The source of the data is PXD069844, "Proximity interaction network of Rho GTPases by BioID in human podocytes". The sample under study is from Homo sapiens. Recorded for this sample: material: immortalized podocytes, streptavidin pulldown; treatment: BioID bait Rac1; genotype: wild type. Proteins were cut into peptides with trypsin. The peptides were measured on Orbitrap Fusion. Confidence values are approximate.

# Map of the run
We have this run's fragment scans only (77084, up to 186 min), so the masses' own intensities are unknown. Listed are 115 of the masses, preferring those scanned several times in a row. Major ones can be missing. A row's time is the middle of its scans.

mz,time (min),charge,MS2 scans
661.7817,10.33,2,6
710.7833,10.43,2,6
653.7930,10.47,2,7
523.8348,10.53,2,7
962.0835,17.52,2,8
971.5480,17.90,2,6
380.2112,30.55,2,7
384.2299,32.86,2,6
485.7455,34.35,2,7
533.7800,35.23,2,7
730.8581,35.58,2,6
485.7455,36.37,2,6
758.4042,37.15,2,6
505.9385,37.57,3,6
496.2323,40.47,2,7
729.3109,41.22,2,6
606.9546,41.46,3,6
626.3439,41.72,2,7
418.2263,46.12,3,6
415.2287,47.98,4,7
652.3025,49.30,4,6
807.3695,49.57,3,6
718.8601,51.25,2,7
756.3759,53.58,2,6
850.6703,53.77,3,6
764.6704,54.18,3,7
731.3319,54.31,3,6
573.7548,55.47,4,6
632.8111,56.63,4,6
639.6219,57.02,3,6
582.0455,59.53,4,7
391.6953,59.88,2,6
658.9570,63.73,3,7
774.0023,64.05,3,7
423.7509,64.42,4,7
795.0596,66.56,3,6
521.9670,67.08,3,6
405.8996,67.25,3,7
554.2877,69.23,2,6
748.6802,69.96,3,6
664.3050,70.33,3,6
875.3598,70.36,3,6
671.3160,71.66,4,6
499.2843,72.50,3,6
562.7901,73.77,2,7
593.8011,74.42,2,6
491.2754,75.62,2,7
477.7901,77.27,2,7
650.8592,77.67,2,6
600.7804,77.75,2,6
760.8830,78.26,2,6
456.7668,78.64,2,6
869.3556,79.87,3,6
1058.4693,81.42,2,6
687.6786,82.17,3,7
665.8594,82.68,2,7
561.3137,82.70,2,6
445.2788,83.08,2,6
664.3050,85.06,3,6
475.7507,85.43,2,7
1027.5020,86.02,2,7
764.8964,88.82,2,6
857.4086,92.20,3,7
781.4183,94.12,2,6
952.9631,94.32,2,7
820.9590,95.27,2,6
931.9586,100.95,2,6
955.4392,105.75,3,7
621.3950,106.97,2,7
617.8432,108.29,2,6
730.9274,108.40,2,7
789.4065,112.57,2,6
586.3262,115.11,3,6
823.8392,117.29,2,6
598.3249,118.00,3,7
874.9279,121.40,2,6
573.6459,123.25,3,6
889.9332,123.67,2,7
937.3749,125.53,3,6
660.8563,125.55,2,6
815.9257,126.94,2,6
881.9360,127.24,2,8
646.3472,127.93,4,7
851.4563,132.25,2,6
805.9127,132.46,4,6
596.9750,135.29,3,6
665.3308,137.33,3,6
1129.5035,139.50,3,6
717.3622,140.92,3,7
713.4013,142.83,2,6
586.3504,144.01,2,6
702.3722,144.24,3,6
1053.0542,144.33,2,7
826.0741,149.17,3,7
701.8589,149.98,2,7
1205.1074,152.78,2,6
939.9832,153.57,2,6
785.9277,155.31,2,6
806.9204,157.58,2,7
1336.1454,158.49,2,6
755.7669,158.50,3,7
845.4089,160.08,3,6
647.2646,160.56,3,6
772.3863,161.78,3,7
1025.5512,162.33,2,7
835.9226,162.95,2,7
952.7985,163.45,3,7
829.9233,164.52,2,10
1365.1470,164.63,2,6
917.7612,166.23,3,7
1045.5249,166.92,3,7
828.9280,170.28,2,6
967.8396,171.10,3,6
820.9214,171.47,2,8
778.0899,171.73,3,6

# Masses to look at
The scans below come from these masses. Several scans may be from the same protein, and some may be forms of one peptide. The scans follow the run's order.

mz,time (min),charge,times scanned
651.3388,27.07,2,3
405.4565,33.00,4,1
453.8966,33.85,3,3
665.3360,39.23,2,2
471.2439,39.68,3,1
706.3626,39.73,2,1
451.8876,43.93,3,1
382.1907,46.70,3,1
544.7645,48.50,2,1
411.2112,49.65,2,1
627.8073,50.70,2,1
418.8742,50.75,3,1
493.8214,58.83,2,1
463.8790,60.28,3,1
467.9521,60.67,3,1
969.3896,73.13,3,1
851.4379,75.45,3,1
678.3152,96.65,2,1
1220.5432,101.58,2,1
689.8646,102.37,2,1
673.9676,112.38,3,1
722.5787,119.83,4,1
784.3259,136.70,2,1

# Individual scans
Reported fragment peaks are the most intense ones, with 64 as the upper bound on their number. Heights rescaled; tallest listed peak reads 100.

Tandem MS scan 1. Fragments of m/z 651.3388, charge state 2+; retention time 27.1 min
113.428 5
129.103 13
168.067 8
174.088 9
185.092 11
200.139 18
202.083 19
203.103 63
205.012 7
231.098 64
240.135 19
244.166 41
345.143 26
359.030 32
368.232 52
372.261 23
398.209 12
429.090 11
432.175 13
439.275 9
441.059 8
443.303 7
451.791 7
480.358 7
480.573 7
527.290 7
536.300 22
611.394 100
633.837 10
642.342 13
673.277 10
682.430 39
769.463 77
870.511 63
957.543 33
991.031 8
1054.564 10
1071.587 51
Top candidate: TENSTSAPAAKPK (confidence 99%)
Protein: Histone H1.0 (H1-0, P07305)
Annotation:
mz,ion
244.166,y2
372.261,y3
443.303,y4
611.394,y6
682.430,y7
769.463,y8
870.511,y9
957.543,y10
1071.587,y11
536.300,y11^2
231.098,b2
345.143,b3
432.175,b4
129.103,y1-H2O
1054.564,y11-NH3
527.290,y11-H2O^2
673.277,b7-H2O
203.103,a2
642.342,prec-H2O^2
174.088,internal-NS-CO
200.139,internal-AK
202.083,internal-NS
240.135,internal-APA
368.232,internal-PAAK

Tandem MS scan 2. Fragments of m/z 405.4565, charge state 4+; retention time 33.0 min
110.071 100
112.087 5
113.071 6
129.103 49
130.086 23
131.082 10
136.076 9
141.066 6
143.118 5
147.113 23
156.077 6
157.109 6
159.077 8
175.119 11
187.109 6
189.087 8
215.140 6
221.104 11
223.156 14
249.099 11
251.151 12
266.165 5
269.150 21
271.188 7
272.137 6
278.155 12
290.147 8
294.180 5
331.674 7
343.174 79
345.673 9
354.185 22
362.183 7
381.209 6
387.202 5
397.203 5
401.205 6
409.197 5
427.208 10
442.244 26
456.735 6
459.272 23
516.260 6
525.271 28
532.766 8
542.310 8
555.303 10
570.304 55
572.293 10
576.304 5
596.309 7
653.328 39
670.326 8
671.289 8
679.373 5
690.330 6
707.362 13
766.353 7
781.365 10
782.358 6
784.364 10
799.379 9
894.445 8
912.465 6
Top candidate: RADVQHLEDDRHK (confidence 99%)
Protein: Centrosomal protein of 55 kDa (CEP55, Q53EZ4)
Annotation:
mz,ion
147.113,y1
555.303,y4
278.155,y4^2
670.326,y5
799.379,y6
912.465,y7
456.735,y7^2
343.174,b3
442.244,b4
570.304,b5
707.362,b6
354.185,b6^2
532.766,b9^2
129.103,y1-H2O
130.086,y1-NH3
266.165,y2-H2O
269.150,y4-H2O^2
781.365,y6-H2O
894.445,y7-H2O
516.260,y8-H2O^2
690.330,b6-NH3
345.673,b6-NH3^2
542.310,a5
401.205,prec-NH3^4
223.156,internal-HL-CO
251.151,internal-HL
272.137,internal-DR
409.197,internal-DRH
110.071,Imm-H
112.087,Imm-R-NH3

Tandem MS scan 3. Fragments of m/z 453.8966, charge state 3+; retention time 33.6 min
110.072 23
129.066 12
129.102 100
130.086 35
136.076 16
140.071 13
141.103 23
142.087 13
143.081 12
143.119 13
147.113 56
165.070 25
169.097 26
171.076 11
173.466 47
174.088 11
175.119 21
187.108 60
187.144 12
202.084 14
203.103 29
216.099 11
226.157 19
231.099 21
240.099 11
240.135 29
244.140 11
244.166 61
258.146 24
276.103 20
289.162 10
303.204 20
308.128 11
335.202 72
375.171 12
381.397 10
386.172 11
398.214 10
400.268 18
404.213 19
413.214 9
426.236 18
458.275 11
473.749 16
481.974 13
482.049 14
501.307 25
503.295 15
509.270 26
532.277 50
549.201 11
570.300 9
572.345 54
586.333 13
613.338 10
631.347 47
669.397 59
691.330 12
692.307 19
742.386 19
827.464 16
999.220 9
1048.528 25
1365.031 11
Against scan 1, the neutral mass is about 58.00 Da heavier. Recurring here: scan 1's b2 and y2. Moved by the same mass: that scan's y4 to 501.307, y6 to 669.397, y8 to 827.464.
Top candidate: TENSTSAPAAK(cm)PK (confidence 75%)
Protein: Histone H1.0 (H1-0, P07305), if the peptide is right
Annotation:
mz,ion
147.113,y1
244.166,y2
501.307,y4
572.345,y5
669.397,y6
335.202,y6^2
827.464,y8
231.099,b2
129.102,y1-H2O
130.086,y1-NH3
226.157,y2-H2O
203.103,a2
240.135,internal-APA
426.236,internal-PAAK(cm)

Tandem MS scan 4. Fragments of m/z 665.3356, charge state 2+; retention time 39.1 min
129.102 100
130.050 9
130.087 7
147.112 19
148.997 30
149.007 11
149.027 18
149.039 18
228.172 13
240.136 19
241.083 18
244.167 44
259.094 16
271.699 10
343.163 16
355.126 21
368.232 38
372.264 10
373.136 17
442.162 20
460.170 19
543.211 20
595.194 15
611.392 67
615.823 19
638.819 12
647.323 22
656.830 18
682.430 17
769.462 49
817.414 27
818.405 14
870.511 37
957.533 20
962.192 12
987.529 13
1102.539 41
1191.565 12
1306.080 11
Compared with scan 1, this peptide measures about 27.99 Da heavier. The peaks in common include scan 1's y2, y3, y6, y7, y8, y9 and y10. Moved by the same mass: scan 1's b2 to 259.094, b3 to 373.136, b4 to 460.170.
Top candidate: (fo)-TENSTSAPAAKPK (confidence 90%)
Protein: Histone H1.0 (H1-0, P07305)
Annotation:
mz,ion
147.112,y1
244.167,y2
372.264,y3
611.392,y6
682.430,y7
769.462,y8
870.511,y9
957.533,y10
130.050,b1
259.094,b2
373.136,b3
460.170,b4
129.102,y1-H2O
130.087,y1-NH3
241.083,b2-H2O
355.126,b3-H2O
442.162,b4-H2O
543.211,b5-H2O
656.830,prec-NH3^2
240.136,internal-APA
368.232,internal-PAAK

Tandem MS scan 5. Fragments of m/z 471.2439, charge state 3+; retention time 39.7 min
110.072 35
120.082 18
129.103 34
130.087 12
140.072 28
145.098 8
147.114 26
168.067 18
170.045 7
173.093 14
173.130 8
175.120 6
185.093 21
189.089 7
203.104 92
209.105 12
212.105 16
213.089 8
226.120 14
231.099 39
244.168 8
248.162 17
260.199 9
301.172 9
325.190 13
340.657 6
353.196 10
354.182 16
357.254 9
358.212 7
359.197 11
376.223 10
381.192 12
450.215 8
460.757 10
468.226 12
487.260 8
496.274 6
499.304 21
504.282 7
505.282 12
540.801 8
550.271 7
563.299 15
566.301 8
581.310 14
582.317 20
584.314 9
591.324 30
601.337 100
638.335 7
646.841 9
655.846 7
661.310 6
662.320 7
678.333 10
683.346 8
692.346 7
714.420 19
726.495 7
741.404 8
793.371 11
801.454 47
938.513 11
Top candidate: TETAAHSLPQQTK (confidence 99%)
Protein: Centrosomal protein of 55 kDa (CEP55, Q53EZ4)
Annotation:
mz,ion
147.114,y1
248.162,y2
376.223,y3
504.282,y4
601.337,y5
301.172,y5^2
714.420,y6
801.454,y7
938.513,y8
505.282,y9^2
540.801,y10^2
591.324,y11^2
655.846,y12^2
231.099,b2
129.103,y1-H2O
130.087,y1-NH3
358.212,y3-H2O
359.197,y3-NH3
487.260,y4-NH3
584.314,y5-NH3
460.757,y8-H2O^2
496.274,y9-H2O^2
582.317,y11-H2O^2
646.841,y12-H2O^2
213.089,b2-H2O
340.657,b7-H2O^2
203.104,a2
145.098,internal-TA-CO
173.093,internal-TA
209.105,internal-AH
226.120,internal-PQ
354.182,internal-PQQ
381.192,internal-TAAH
110.072,Imm-H

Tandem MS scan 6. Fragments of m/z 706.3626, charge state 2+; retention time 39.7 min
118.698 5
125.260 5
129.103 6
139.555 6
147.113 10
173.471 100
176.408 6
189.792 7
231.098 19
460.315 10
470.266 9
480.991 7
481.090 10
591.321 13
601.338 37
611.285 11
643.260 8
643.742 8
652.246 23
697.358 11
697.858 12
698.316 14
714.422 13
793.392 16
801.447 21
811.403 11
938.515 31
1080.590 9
Same neutral mass as scan 5, at another charge and at about the same time. The peaks in common include that scan's b2, y1, y5, y6, y7, y8 and y11^2.
Top candidate: TETAAHSLPQQTK (confidence 99%)
Protein: Centrosomal protein of 55 kDa (CEP55, Q53EZ4)
Annotation:
mz,ion
147.113,y1
601.338,y5
714.422,y6
801.447,y7
938.515,y8
1080.590,y10
591.321,y11^2
231.098,b2
611.285,b6
698.316,b7
811.403,b8
129.103,y1-H2O
793.392,b8-H2O
697.358,prec-H2O^2
697.858,prec-NH3^2

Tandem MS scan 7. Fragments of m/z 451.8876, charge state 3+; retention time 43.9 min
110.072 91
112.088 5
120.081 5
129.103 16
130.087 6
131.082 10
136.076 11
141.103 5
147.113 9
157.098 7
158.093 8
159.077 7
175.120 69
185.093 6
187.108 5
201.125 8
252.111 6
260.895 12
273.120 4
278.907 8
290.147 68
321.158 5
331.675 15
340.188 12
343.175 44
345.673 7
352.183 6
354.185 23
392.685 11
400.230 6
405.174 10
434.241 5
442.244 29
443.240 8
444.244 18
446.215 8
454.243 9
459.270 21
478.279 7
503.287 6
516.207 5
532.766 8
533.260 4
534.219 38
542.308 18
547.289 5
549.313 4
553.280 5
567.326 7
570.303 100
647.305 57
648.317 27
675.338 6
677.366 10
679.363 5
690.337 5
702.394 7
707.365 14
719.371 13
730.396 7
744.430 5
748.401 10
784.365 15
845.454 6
Relative to scan 2, the neutral mass is about 265.16 Da lighter. The peaks in common include that scan's b3, b4, b5, b6, b6^2 and b9^2. Shifted by that mass: that scan's y4 to 290.147 (y2 here), y5 to 405.174 (y3 here), y6 to 534.219 (y4 here), y7 to 647.305 (y5 here).
Top candidate: RADVQHLEDDR (confidence 99%)
Protein: Centrosomal protein of 55 kDa (CEP55, Q53EZ4)
Annotation:
mz,ion
175.120,y1
290.147,y2
405.174,y3
534.219,y4
647.305,y5
784.365,y6
392.685,y6^2
343.175,b3
442.244,b4
570.303,b5
707.365,b6
354.185,b6^2
532.766,b9^2
158.093,y1-NH3
273.120,y2-NH3
516.207,y4-H2O
553.280,b5-NH3
690.337,b6-NH3
345.673,b6-NH3^2
542.308,a5
679.363,a6
446.215,prec-NH3^3
478.279,internal-VQHL
110.072,Imm-H
112.088,Imm-R-NH3

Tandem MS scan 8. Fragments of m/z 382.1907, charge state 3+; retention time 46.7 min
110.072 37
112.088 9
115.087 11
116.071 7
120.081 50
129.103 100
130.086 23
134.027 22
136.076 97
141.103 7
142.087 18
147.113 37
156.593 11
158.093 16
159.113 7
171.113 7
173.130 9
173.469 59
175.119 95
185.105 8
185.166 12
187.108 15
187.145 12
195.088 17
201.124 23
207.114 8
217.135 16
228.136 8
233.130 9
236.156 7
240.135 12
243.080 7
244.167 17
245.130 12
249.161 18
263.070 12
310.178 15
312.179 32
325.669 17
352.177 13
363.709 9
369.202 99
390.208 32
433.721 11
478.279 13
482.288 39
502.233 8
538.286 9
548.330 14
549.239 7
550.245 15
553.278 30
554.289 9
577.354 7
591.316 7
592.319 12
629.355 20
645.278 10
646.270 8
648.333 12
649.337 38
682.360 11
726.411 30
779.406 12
Top candidate: C(cm)EKPFLGHR (confidence 99%)
Protein: LIM and senescent cell antigen-like-containing domain protein 1 (LIMS1, P48059) (or a close relative)
Annotation:
mz,ion
175.119,y1
312.179,y2
156.593,y2^2
369.202,y3
185.105,y3^2
482.288,y4
629.355,y5
726.411,y6
363.709,y6^2
158.093,y1-NH3
352.177,y3-NH3
233.130,y4-NH3^2
645.278,b5-H2O
134.027,a1
263.070,a2
110.072,Imm-H
112.088,Imm-R-NH3
120.081,Imm-F

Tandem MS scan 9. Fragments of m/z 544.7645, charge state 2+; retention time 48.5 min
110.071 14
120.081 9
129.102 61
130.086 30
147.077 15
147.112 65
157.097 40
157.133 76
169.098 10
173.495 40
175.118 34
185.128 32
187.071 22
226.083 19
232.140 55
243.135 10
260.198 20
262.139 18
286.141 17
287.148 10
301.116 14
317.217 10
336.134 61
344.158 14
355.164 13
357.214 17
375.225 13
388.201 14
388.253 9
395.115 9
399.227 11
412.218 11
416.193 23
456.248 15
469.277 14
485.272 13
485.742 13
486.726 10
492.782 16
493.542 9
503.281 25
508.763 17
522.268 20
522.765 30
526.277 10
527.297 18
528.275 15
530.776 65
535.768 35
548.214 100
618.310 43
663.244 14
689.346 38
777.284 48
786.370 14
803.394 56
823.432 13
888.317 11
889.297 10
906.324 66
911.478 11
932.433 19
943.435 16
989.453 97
Top candidate: VGENADS(fo)QIK (confidence 90%)
Protein: Histone H1.0 (H1-0, P07305)
Annotation:
mz,ion
147.112,y1
260.198,y2
388.253,y3
503.281,y4
618.310,y5
689.346,y6
803.394,y7
932.433,y8
989.453,y9
157.097,b2
286.141,b3
130.086,y1-NH3
485.272,y4-H2O
786.370,y7-NH3
129.102,a2
301.116,internal-GEN

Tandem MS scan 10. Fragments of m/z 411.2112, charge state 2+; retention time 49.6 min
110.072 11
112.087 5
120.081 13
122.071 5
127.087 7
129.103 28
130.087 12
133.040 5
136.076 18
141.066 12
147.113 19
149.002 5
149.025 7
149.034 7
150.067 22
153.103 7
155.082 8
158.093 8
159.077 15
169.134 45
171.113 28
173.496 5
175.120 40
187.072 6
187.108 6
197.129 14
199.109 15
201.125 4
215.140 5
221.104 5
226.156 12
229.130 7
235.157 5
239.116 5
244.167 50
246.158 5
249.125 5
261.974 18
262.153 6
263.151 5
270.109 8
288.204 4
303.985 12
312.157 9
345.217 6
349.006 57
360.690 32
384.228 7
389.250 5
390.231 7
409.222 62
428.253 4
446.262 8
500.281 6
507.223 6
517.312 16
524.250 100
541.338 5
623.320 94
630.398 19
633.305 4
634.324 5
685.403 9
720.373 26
Top candidate: TPVDYAR (confidence 99%)
Protein: ARF GTPase-activating protein GIT2 (GIT2, Q14161)
Annotation:
mz,ion
175.120,y1
246.158,y2
409.222,y3
524.250,y4
623.320,y5
720.373,y6
360.690,y6^2
199.109,b2
158.093,y1-NH3
229.130,y2-NH3
507.223,y4-NH3
171.113,a2
169.134,internal-PV-CO
197.129,internal-PV
312.157,internal-PVD
112.087,Imm-R-NH3
136.076,Imm-Y

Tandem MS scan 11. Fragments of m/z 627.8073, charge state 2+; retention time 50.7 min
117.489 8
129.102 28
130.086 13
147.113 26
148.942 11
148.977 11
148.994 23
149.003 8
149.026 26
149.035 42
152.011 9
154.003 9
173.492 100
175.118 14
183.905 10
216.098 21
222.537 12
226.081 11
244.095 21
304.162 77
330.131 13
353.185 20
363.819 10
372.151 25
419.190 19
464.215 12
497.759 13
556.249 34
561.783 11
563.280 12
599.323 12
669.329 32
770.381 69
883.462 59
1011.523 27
Top candidate: NEQLTLHDER (confidence 99%)
Protein: Protein LTV1 homolog (LTV1, Q96GA3)
Annotation:
mz,ion
175.118,y1
304.162,y2
419.190,y3
556.249,y4
669.329,y5
770.381,y6
883.462,y7
1011.523,y8
244.095,b2
372.151,b3
497.759,y8-NH3^2
561.783,y9-H2O^2
226.081,b2-H2O
216.098,a2

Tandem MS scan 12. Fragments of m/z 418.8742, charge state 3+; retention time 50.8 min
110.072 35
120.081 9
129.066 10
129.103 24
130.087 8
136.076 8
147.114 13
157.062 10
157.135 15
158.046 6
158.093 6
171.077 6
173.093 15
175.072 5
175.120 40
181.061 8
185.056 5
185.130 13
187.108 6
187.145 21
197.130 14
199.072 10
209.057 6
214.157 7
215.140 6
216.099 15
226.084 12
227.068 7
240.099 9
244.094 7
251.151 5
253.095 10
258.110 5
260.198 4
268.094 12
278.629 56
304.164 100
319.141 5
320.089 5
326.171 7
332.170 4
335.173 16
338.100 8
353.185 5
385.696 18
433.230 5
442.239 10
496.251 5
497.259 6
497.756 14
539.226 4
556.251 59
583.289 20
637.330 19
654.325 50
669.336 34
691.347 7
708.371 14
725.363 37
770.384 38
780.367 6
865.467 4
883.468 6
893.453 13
Same neutral mass as scan 11, in a different charge state and at about the same time. The peaks in common include that scan's b2, y1, y2, y4, y5, y6 and y7.
Top candidate: NEQLTLHDER (confidence 99%)
Protein: Protein LTV1 homolog (LTV1, Q96GA3)
Annotation:
mz,ion
175.120,y1
304.164,y2
556.251,y4
278.629,y4^2
669.336,y5
335.173,y5^2
770.384,y6
385.696,y6^2
883.468,y7
442.239,y7^2
244.094,b2
158.093,y1-NH3
539.226,y4-NH3
433.230,y7-H2O^2
497.259,y8-H2O^2
497.756,y8-NH3^2
226.084,b2-H2O
227.068,b2-NH3
216.099,a2
187.145,internal-LT-CO
197.130,internal-LT-H2O
215.140,internal-LT
240.099,internal-EQ-H2O
251.151,internal-LH
253.095,internal-HD
258.110,internal-EQ
110.072,Imm-H
Probably mixed in: IAASSSFR [z=2] - b2 185.130, y4 496.251, y5 583.289, y6 654.325, y7 725.363

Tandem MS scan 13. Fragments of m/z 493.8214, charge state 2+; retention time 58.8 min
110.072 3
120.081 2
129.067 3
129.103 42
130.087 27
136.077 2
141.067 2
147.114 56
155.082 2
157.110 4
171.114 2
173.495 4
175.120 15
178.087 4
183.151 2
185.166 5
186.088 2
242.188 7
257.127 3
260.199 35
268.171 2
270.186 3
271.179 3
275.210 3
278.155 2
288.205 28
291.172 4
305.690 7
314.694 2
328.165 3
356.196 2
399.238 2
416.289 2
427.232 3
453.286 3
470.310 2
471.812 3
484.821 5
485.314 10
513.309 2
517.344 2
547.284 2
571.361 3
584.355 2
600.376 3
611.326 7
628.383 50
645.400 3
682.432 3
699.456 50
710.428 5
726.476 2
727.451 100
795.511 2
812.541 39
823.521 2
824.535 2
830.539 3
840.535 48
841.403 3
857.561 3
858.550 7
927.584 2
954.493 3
Top candidate: RLVTTGVLK (confidence 99%)
Protein: Histone H1.0 (H1-0, P07305)
Annotation:
mz,ion
147.114,y1
260.199,y2
416.289,y4
830.539,y8
470.310,b4
571.361,b5
628.383,b6
314.694,b6^2
727.451,b7
840.535,b8
129.103,y1-H2O
130.087,y1-NH3
242.188,y2-H2O
600.376,y6-H2O
453.286,b4-NH3
305.690,b6-H2O^2
710.428,b7-NH3
699.456,a7
812.541,a8
484.821,prec-H2O^2
485.314,prec-NH3^2
270.186,internal-GVL

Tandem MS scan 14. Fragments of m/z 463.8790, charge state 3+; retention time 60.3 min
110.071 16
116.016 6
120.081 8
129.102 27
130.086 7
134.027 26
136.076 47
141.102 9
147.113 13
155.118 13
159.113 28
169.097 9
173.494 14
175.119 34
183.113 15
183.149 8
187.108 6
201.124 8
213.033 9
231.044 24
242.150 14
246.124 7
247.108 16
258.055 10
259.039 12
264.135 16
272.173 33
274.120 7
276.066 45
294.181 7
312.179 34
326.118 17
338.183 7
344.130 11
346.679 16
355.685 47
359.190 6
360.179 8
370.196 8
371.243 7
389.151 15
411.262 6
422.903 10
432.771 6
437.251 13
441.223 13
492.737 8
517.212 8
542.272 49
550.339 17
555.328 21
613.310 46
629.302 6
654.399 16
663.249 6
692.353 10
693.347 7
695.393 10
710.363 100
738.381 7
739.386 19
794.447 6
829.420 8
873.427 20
Top candidate: C(cm)NIQYPATEHR (confidence 99%)
Protein: Centrosomal protein of 55 kDa (CEP55, Q53EZ4)
Annotation:
mz,ion
175.119,y1
312.179,y2
441.223,y3
542.272,y4
613.310,y5
710.363,y6
355.685,y6^2
873.427,y7
276.066,b2
389.151,b3
517.212,b4
692.353,y6-H2O
346.679,y6-H2O^2
492.737,y8-NH3^2
258.055,b2-H2O
259.039,b2-NH3
663.249,b5-NH3
134.027,a1
141.102,internal-PA-CO
169.097,internal-PA
242.150,internal-IQ
110.071,Imm-H
136.076,Imm-Y

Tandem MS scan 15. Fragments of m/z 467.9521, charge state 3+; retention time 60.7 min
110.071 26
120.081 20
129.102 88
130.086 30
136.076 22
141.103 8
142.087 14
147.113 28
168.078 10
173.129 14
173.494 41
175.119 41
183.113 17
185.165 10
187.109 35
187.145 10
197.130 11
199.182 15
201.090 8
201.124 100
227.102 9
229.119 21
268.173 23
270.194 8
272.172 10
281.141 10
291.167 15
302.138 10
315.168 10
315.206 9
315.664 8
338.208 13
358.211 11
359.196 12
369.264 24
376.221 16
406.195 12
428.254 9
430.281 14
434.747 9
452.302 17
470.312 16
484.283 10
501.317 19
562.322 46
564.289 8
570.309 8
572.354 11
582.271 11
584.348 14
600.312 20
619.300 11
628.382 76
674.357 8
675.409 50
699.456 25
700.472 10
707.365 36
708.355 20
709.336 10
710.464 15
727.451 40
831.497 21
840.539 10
Compared with scan 13, the neutral mass is about 415.21 Da heavier. Recurring here: scan 13's b4, b6, b7, b8 and y1. Shifted by that mass: that scan's y2 to 675.409 (y5 here), y4 to 831.497 (y7 here).
Top candidate: RLVTTGVLK(cm)QTK (confidence 75%)
Protein: Histone H1.0 (H1-0, P07305), if the peptide is right
Annotation:
mz,ion
147.113,y1
376.221,y3
562.322,y4
675.409,y5
338.208,y5^2
831.497,y7
270.194,b2
369.264,b3
470.312,b4
628.382,b6
727.451,b7
840.539,b8
129.102,y1-H2O
130.086,y1-NH3
358.211,y3-H2O
359.196,y3-NH3
452.302,b4-H2O
699.456,a7
428.254,internal-LK(cm)Q

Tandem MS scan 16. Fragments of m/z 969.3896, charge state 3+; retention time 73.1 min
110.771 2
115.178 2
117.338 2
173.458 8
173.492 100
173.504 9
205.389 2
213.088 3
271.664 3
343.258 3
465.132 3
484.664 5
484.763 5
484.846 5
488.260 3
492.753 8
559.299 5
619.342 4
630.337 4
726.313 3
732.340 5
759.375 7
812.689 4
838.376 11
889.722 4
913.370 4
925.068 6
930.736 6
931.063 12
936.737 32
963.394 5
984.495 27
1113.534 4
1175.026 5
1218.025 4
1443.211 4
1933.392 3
Top candidate: none found

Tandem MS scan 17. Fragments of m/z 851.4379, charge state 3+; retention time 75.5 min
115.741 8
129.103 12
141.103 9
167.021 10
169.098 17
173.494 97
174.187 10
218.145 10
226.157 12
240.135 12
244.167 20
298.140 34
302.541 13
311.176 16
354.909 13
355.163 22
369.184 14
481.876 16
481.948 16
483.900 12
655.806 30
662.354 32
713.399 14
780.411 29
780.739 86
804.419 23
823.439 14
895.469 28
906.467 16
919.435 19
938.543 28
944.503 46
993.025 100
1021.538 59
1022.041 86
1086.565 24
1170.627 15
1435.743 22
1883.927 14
Top candidate: AAAPAEGPPGGIQPEAAEPKPTAEAPK (confidence 90%)
Protein: Ankyrin repeat domain-containing protein 11 (ANKRD11, Q6UB99)
Annotation:
mz,ion
244.167,y2
713.399,y7
938.543,y9
1435.743,y14
944.503,y19^2
993.025,y20^2
1021.538,y21^2
780.411,y24^3
311.176,b4
129.103,y1-H2O
226.157,y2-H2O
240.135,internal-AAP
298.140,internal-PAE
355.163,internal-QPE
1022.041,y21^2+i

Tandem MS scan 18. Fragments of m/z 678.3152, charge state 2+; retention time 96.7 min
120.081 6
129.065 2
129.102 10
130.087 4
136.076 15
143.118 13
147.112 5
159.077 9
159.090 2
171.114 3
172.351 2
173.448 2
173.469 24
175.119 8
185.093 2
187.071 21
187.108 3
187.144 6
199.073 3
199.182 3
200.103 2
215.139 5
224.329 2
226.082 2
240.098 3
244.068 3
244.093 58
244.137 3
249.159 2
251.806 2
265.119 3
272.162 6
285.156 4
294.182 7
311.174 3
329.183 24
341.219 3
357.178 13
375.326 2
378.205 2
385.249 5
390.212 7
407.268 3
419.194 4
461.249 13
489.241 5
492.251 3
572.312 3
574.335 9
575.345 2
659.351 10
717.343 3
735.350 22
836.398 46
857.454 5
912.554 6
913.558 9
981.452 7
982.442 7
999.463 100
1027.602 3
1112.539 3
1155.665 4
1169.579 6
Top candidate: DAGIYTC(cm)IATNR (confidence 99%)
Protein: Palladin (PALLD, Q8WX93)
Annotation:
mz,ion
175.119,y1
390.212,y3
461.249,y4
574.335,y5
735.350,y6
836.398,y7
999.463,y8
1112.539,y9
1169.579,y10
187.071,b2
244.093,b3
357.178,b4
717.343,y6-H2O
981.452,y8-H2O
982.442,y8-NH3
226.082,b3-H2O
159.077,a2
329.183,a4
129.065,internal-AG
143.118,internal-GI-CO
171.114,internal-GI
265.119,internal-YT
378.205,internal-IYT
136.076,Imm-Y

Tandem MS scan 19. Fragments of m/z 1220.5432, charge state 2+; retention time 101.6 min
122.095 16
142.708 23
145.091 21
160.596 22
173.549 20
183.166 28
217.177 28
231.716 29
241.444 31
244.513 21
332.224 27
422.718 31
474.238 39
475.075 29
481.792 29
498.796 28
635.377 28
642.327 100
Top candidate: SPGASVSSSLTSLC(cm)SSSSDPAPSDR (confidence 60%)
Protein: NHS-like protein 3 (NHSL3, Q9P206), if the peptide is right
Annotation:
mz,ion
474.238,y4
642.327,y6

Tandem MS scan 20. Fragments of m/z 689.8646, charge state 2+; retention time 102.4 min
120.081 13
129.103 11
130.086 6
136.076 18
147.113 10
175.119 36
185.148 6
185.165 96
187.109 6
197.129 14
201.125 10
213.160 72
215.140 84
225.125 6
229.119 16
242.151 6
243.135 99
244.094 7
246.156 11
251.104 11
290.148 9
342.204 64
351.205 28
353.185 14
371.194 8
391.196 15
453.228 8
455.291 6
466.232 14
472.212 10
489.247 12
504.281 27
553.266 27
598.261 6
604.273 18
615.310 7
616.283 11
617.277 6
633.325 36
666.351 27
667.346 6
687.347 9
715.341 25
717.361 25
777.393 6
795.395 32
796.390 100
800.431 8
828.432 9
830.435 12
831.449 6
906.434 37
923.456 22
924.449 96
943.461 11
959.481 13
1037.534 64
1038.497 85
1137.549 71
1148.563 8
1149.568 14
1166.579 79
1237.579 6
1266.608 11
Top candidate: LVEIQYELTDR (confidence 99%)
Protein: ARF GTPase-activating protein GIT2 (GIT2, Q14161)
Annotation:
mz,ion
175.119,y1
290.148,y2
391.196,y3
504.281,y4
633.325,y5
796.390,y6
924.449,y7
1037.534,y8
1166.579,y9
213.160,b2
342.204,b3
455.291,b4
615.310,y5-H2O
906.434,y7-H2O
1148.563,y9-H2O
185.165,a2
197.129,internal-LT-H2O
201.125,internal-VE-CO
215.140,internal-LT
225.125,internal-EI-H2O
229.119,internal-VE
242.151,internal-IQ
243.135,internal-EI
353.185,internal-EIQ-H2O
371.194,internal-EIQ
136.076,Imm-Y
Probably mixed in: RAEDGSVIDYELIDQDAR [z=3] - y2 246.156, y4 489.247, y5 604.273, b7 715.341, y6 717.361, b8 828.432, b9 943.461, y8 959.481, y10 1237.579

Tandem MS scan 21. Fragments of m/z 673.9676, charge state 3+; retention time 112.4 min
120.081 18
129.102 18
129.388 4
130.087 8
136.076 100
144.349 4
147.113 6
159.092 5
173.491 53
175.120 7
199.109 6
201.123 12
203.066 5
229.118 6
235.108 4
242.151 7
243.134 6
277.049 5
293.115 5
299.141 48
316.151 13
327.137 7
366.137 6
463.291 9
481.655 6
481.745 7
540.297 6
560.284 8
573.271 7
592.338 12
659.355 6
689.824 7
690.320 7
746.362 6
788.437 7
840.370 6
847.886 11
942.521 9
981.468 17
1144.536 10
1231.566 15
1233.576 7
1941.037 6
Top candidate: YYSDLFSYC(cm)DIESTKK (confidence 99%)
Protein: RalBP1-associated Eps domain-containing protein 1 (REPS1, Q96D71)
Annotation:
mz,ion
147.113,y1
463.291,y4
592.338,y5
981.468,y8
1144.536,y9
1231.566,y10
689.824,y11^2
746.362,y12^2
327.137,b2
129.102,y1-H2O
130.087,y1-NH3
299.141,a2
366.137,internal-YSD
120.081,Imm-F
136.076,Imm-Y
690.320,y11^2+i

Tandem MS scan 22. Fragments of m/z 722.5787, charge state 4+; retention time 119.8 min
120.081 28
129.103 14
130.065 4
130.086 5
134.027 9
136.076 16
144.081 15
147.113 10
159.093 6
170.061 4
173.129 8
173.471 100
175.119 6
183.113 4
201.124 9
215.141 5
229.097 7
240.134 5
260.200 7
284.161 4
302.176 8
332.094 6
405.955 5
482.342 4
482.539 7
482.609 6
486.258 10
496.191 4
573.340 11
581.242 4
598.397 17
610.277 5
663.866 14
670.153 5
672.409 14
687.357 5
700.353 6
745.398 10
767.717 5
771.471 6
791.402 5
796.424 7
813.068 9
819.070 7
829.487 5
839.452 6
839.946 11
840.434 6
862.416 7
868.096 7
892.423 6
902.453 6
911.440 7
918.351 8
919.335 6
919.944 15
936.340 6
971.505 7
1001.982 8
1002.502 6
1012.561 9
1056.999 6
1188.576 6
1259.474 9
Top candidate: EKWDC(cm)ESIC(cm)STYSNLYNHPQLIK (confidence 90%)
Protein: Protein LTV1 homolog (LTV1, Q96GA3)
Annotation:
mz,ion
147.113,y1
260.200,y2
598.397,y5
1012.561,y8
663.866,y11^2
745.398,y12^2
919.944,y15^2
936.340,b7
129.103,y1-H2O
130.086,y1-NH3
911.440,y15-NH3^2
240.134,b2-H2O
136.076,Imm-Y
159.093,Imm-W

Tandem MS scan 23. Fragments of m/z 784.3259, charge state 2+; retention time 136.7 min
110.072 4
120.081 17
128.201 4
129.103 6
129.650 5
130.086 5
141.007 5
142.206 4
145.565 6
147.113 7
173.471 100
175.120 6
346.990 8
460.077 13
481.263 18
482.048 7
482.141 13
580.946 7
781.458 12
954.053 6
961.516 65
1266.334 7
Top candidate: none found

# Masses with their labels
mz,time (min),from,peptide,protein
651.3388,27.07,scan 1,TENSTSAPAAKPK,H1-0
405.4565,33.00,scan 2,RADVQHLEDDRHK,CEP55
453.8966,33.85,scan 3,TENSTSAPAAK(cm)PK (uncertain),"H1-0, if the peptide is right"
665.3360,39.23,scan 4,(fo)-TENSTSAPAAKPK,H1-0
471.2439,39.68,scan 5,TETAAHSLPQQTK,CEP55
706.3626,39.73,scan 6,TETAAHSLPQQTK,CEP55
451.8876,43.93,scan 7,RADVQHLEDDR,CEP55
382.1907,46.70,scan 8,C(cm)EKPFLGHR,LIMS1 (or a close relative)
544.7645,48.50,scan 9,VGENADS(fo)QIK,H1-0
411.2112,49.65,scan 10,TPVDYAR,GIT2
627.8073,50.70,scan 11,NEQLTLHDER,LTV1
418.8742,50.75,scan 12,NEQLTLHDER,LTV1
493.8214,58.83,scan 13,RLVTTGVLK,H1-0
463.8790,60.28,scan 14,C(cm)NIQYPATEHR,CEP55
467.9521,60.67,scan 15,RLVTTGVLK(cm)QTK (uncertain),"H1-0, if the peptide is right"
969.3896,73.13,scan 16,unknown,-
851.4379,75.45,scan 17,AAAPAEGPPGGIQPEAAEPKPTAEAPK,ANKRD11
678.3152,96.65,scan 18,DAGIYTC(cm)IATNR,PALLD
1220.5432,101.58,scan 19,SPGASVSSSLTSLC(cm)SSSSDPAPSDR (uncertain),"NHSL3, if the peptide is right"
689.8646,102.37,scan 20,LVEIQYELTDR,GIT2
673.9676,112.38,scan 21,YYSDLFSYC(cm)DIESTKK,REPS1
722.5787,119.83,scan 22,EKWDC(cm)ESIC(cm)STYSNLYNHPQLIK,LTV1
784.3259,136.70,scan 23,unknown,-

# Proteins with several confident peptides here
- Scans 1, 4, 9 and 13: 3 peptides of Histone H1.0 (H1-0, P07305). These scans cover residues 2-14, 60-69 and 74-82 of its 194 residues. Scans 3 and 15 may belong here too.
- Scans 2, 5, 6, 7 and 14: 4 peptides of Centrosomal protein of 55 kDa (CEP55, Q53EZ4). These scans cover residues 209-221, 288-300 and 443-453 of its 464 residues.
- Scans 10 and 20: 2 peptides of ARF GTPase-activating protein GIT2 (GIT2, Q14161). These scans cover residues 202-208 and 219-229 of its 759 residues.
- Scans 11, 12 and 22: 2 peptides of Protein LTV1 homolog (LTV1, Q96GA3). These scans cover residues 253-262 and 346-368 of its 475 residues.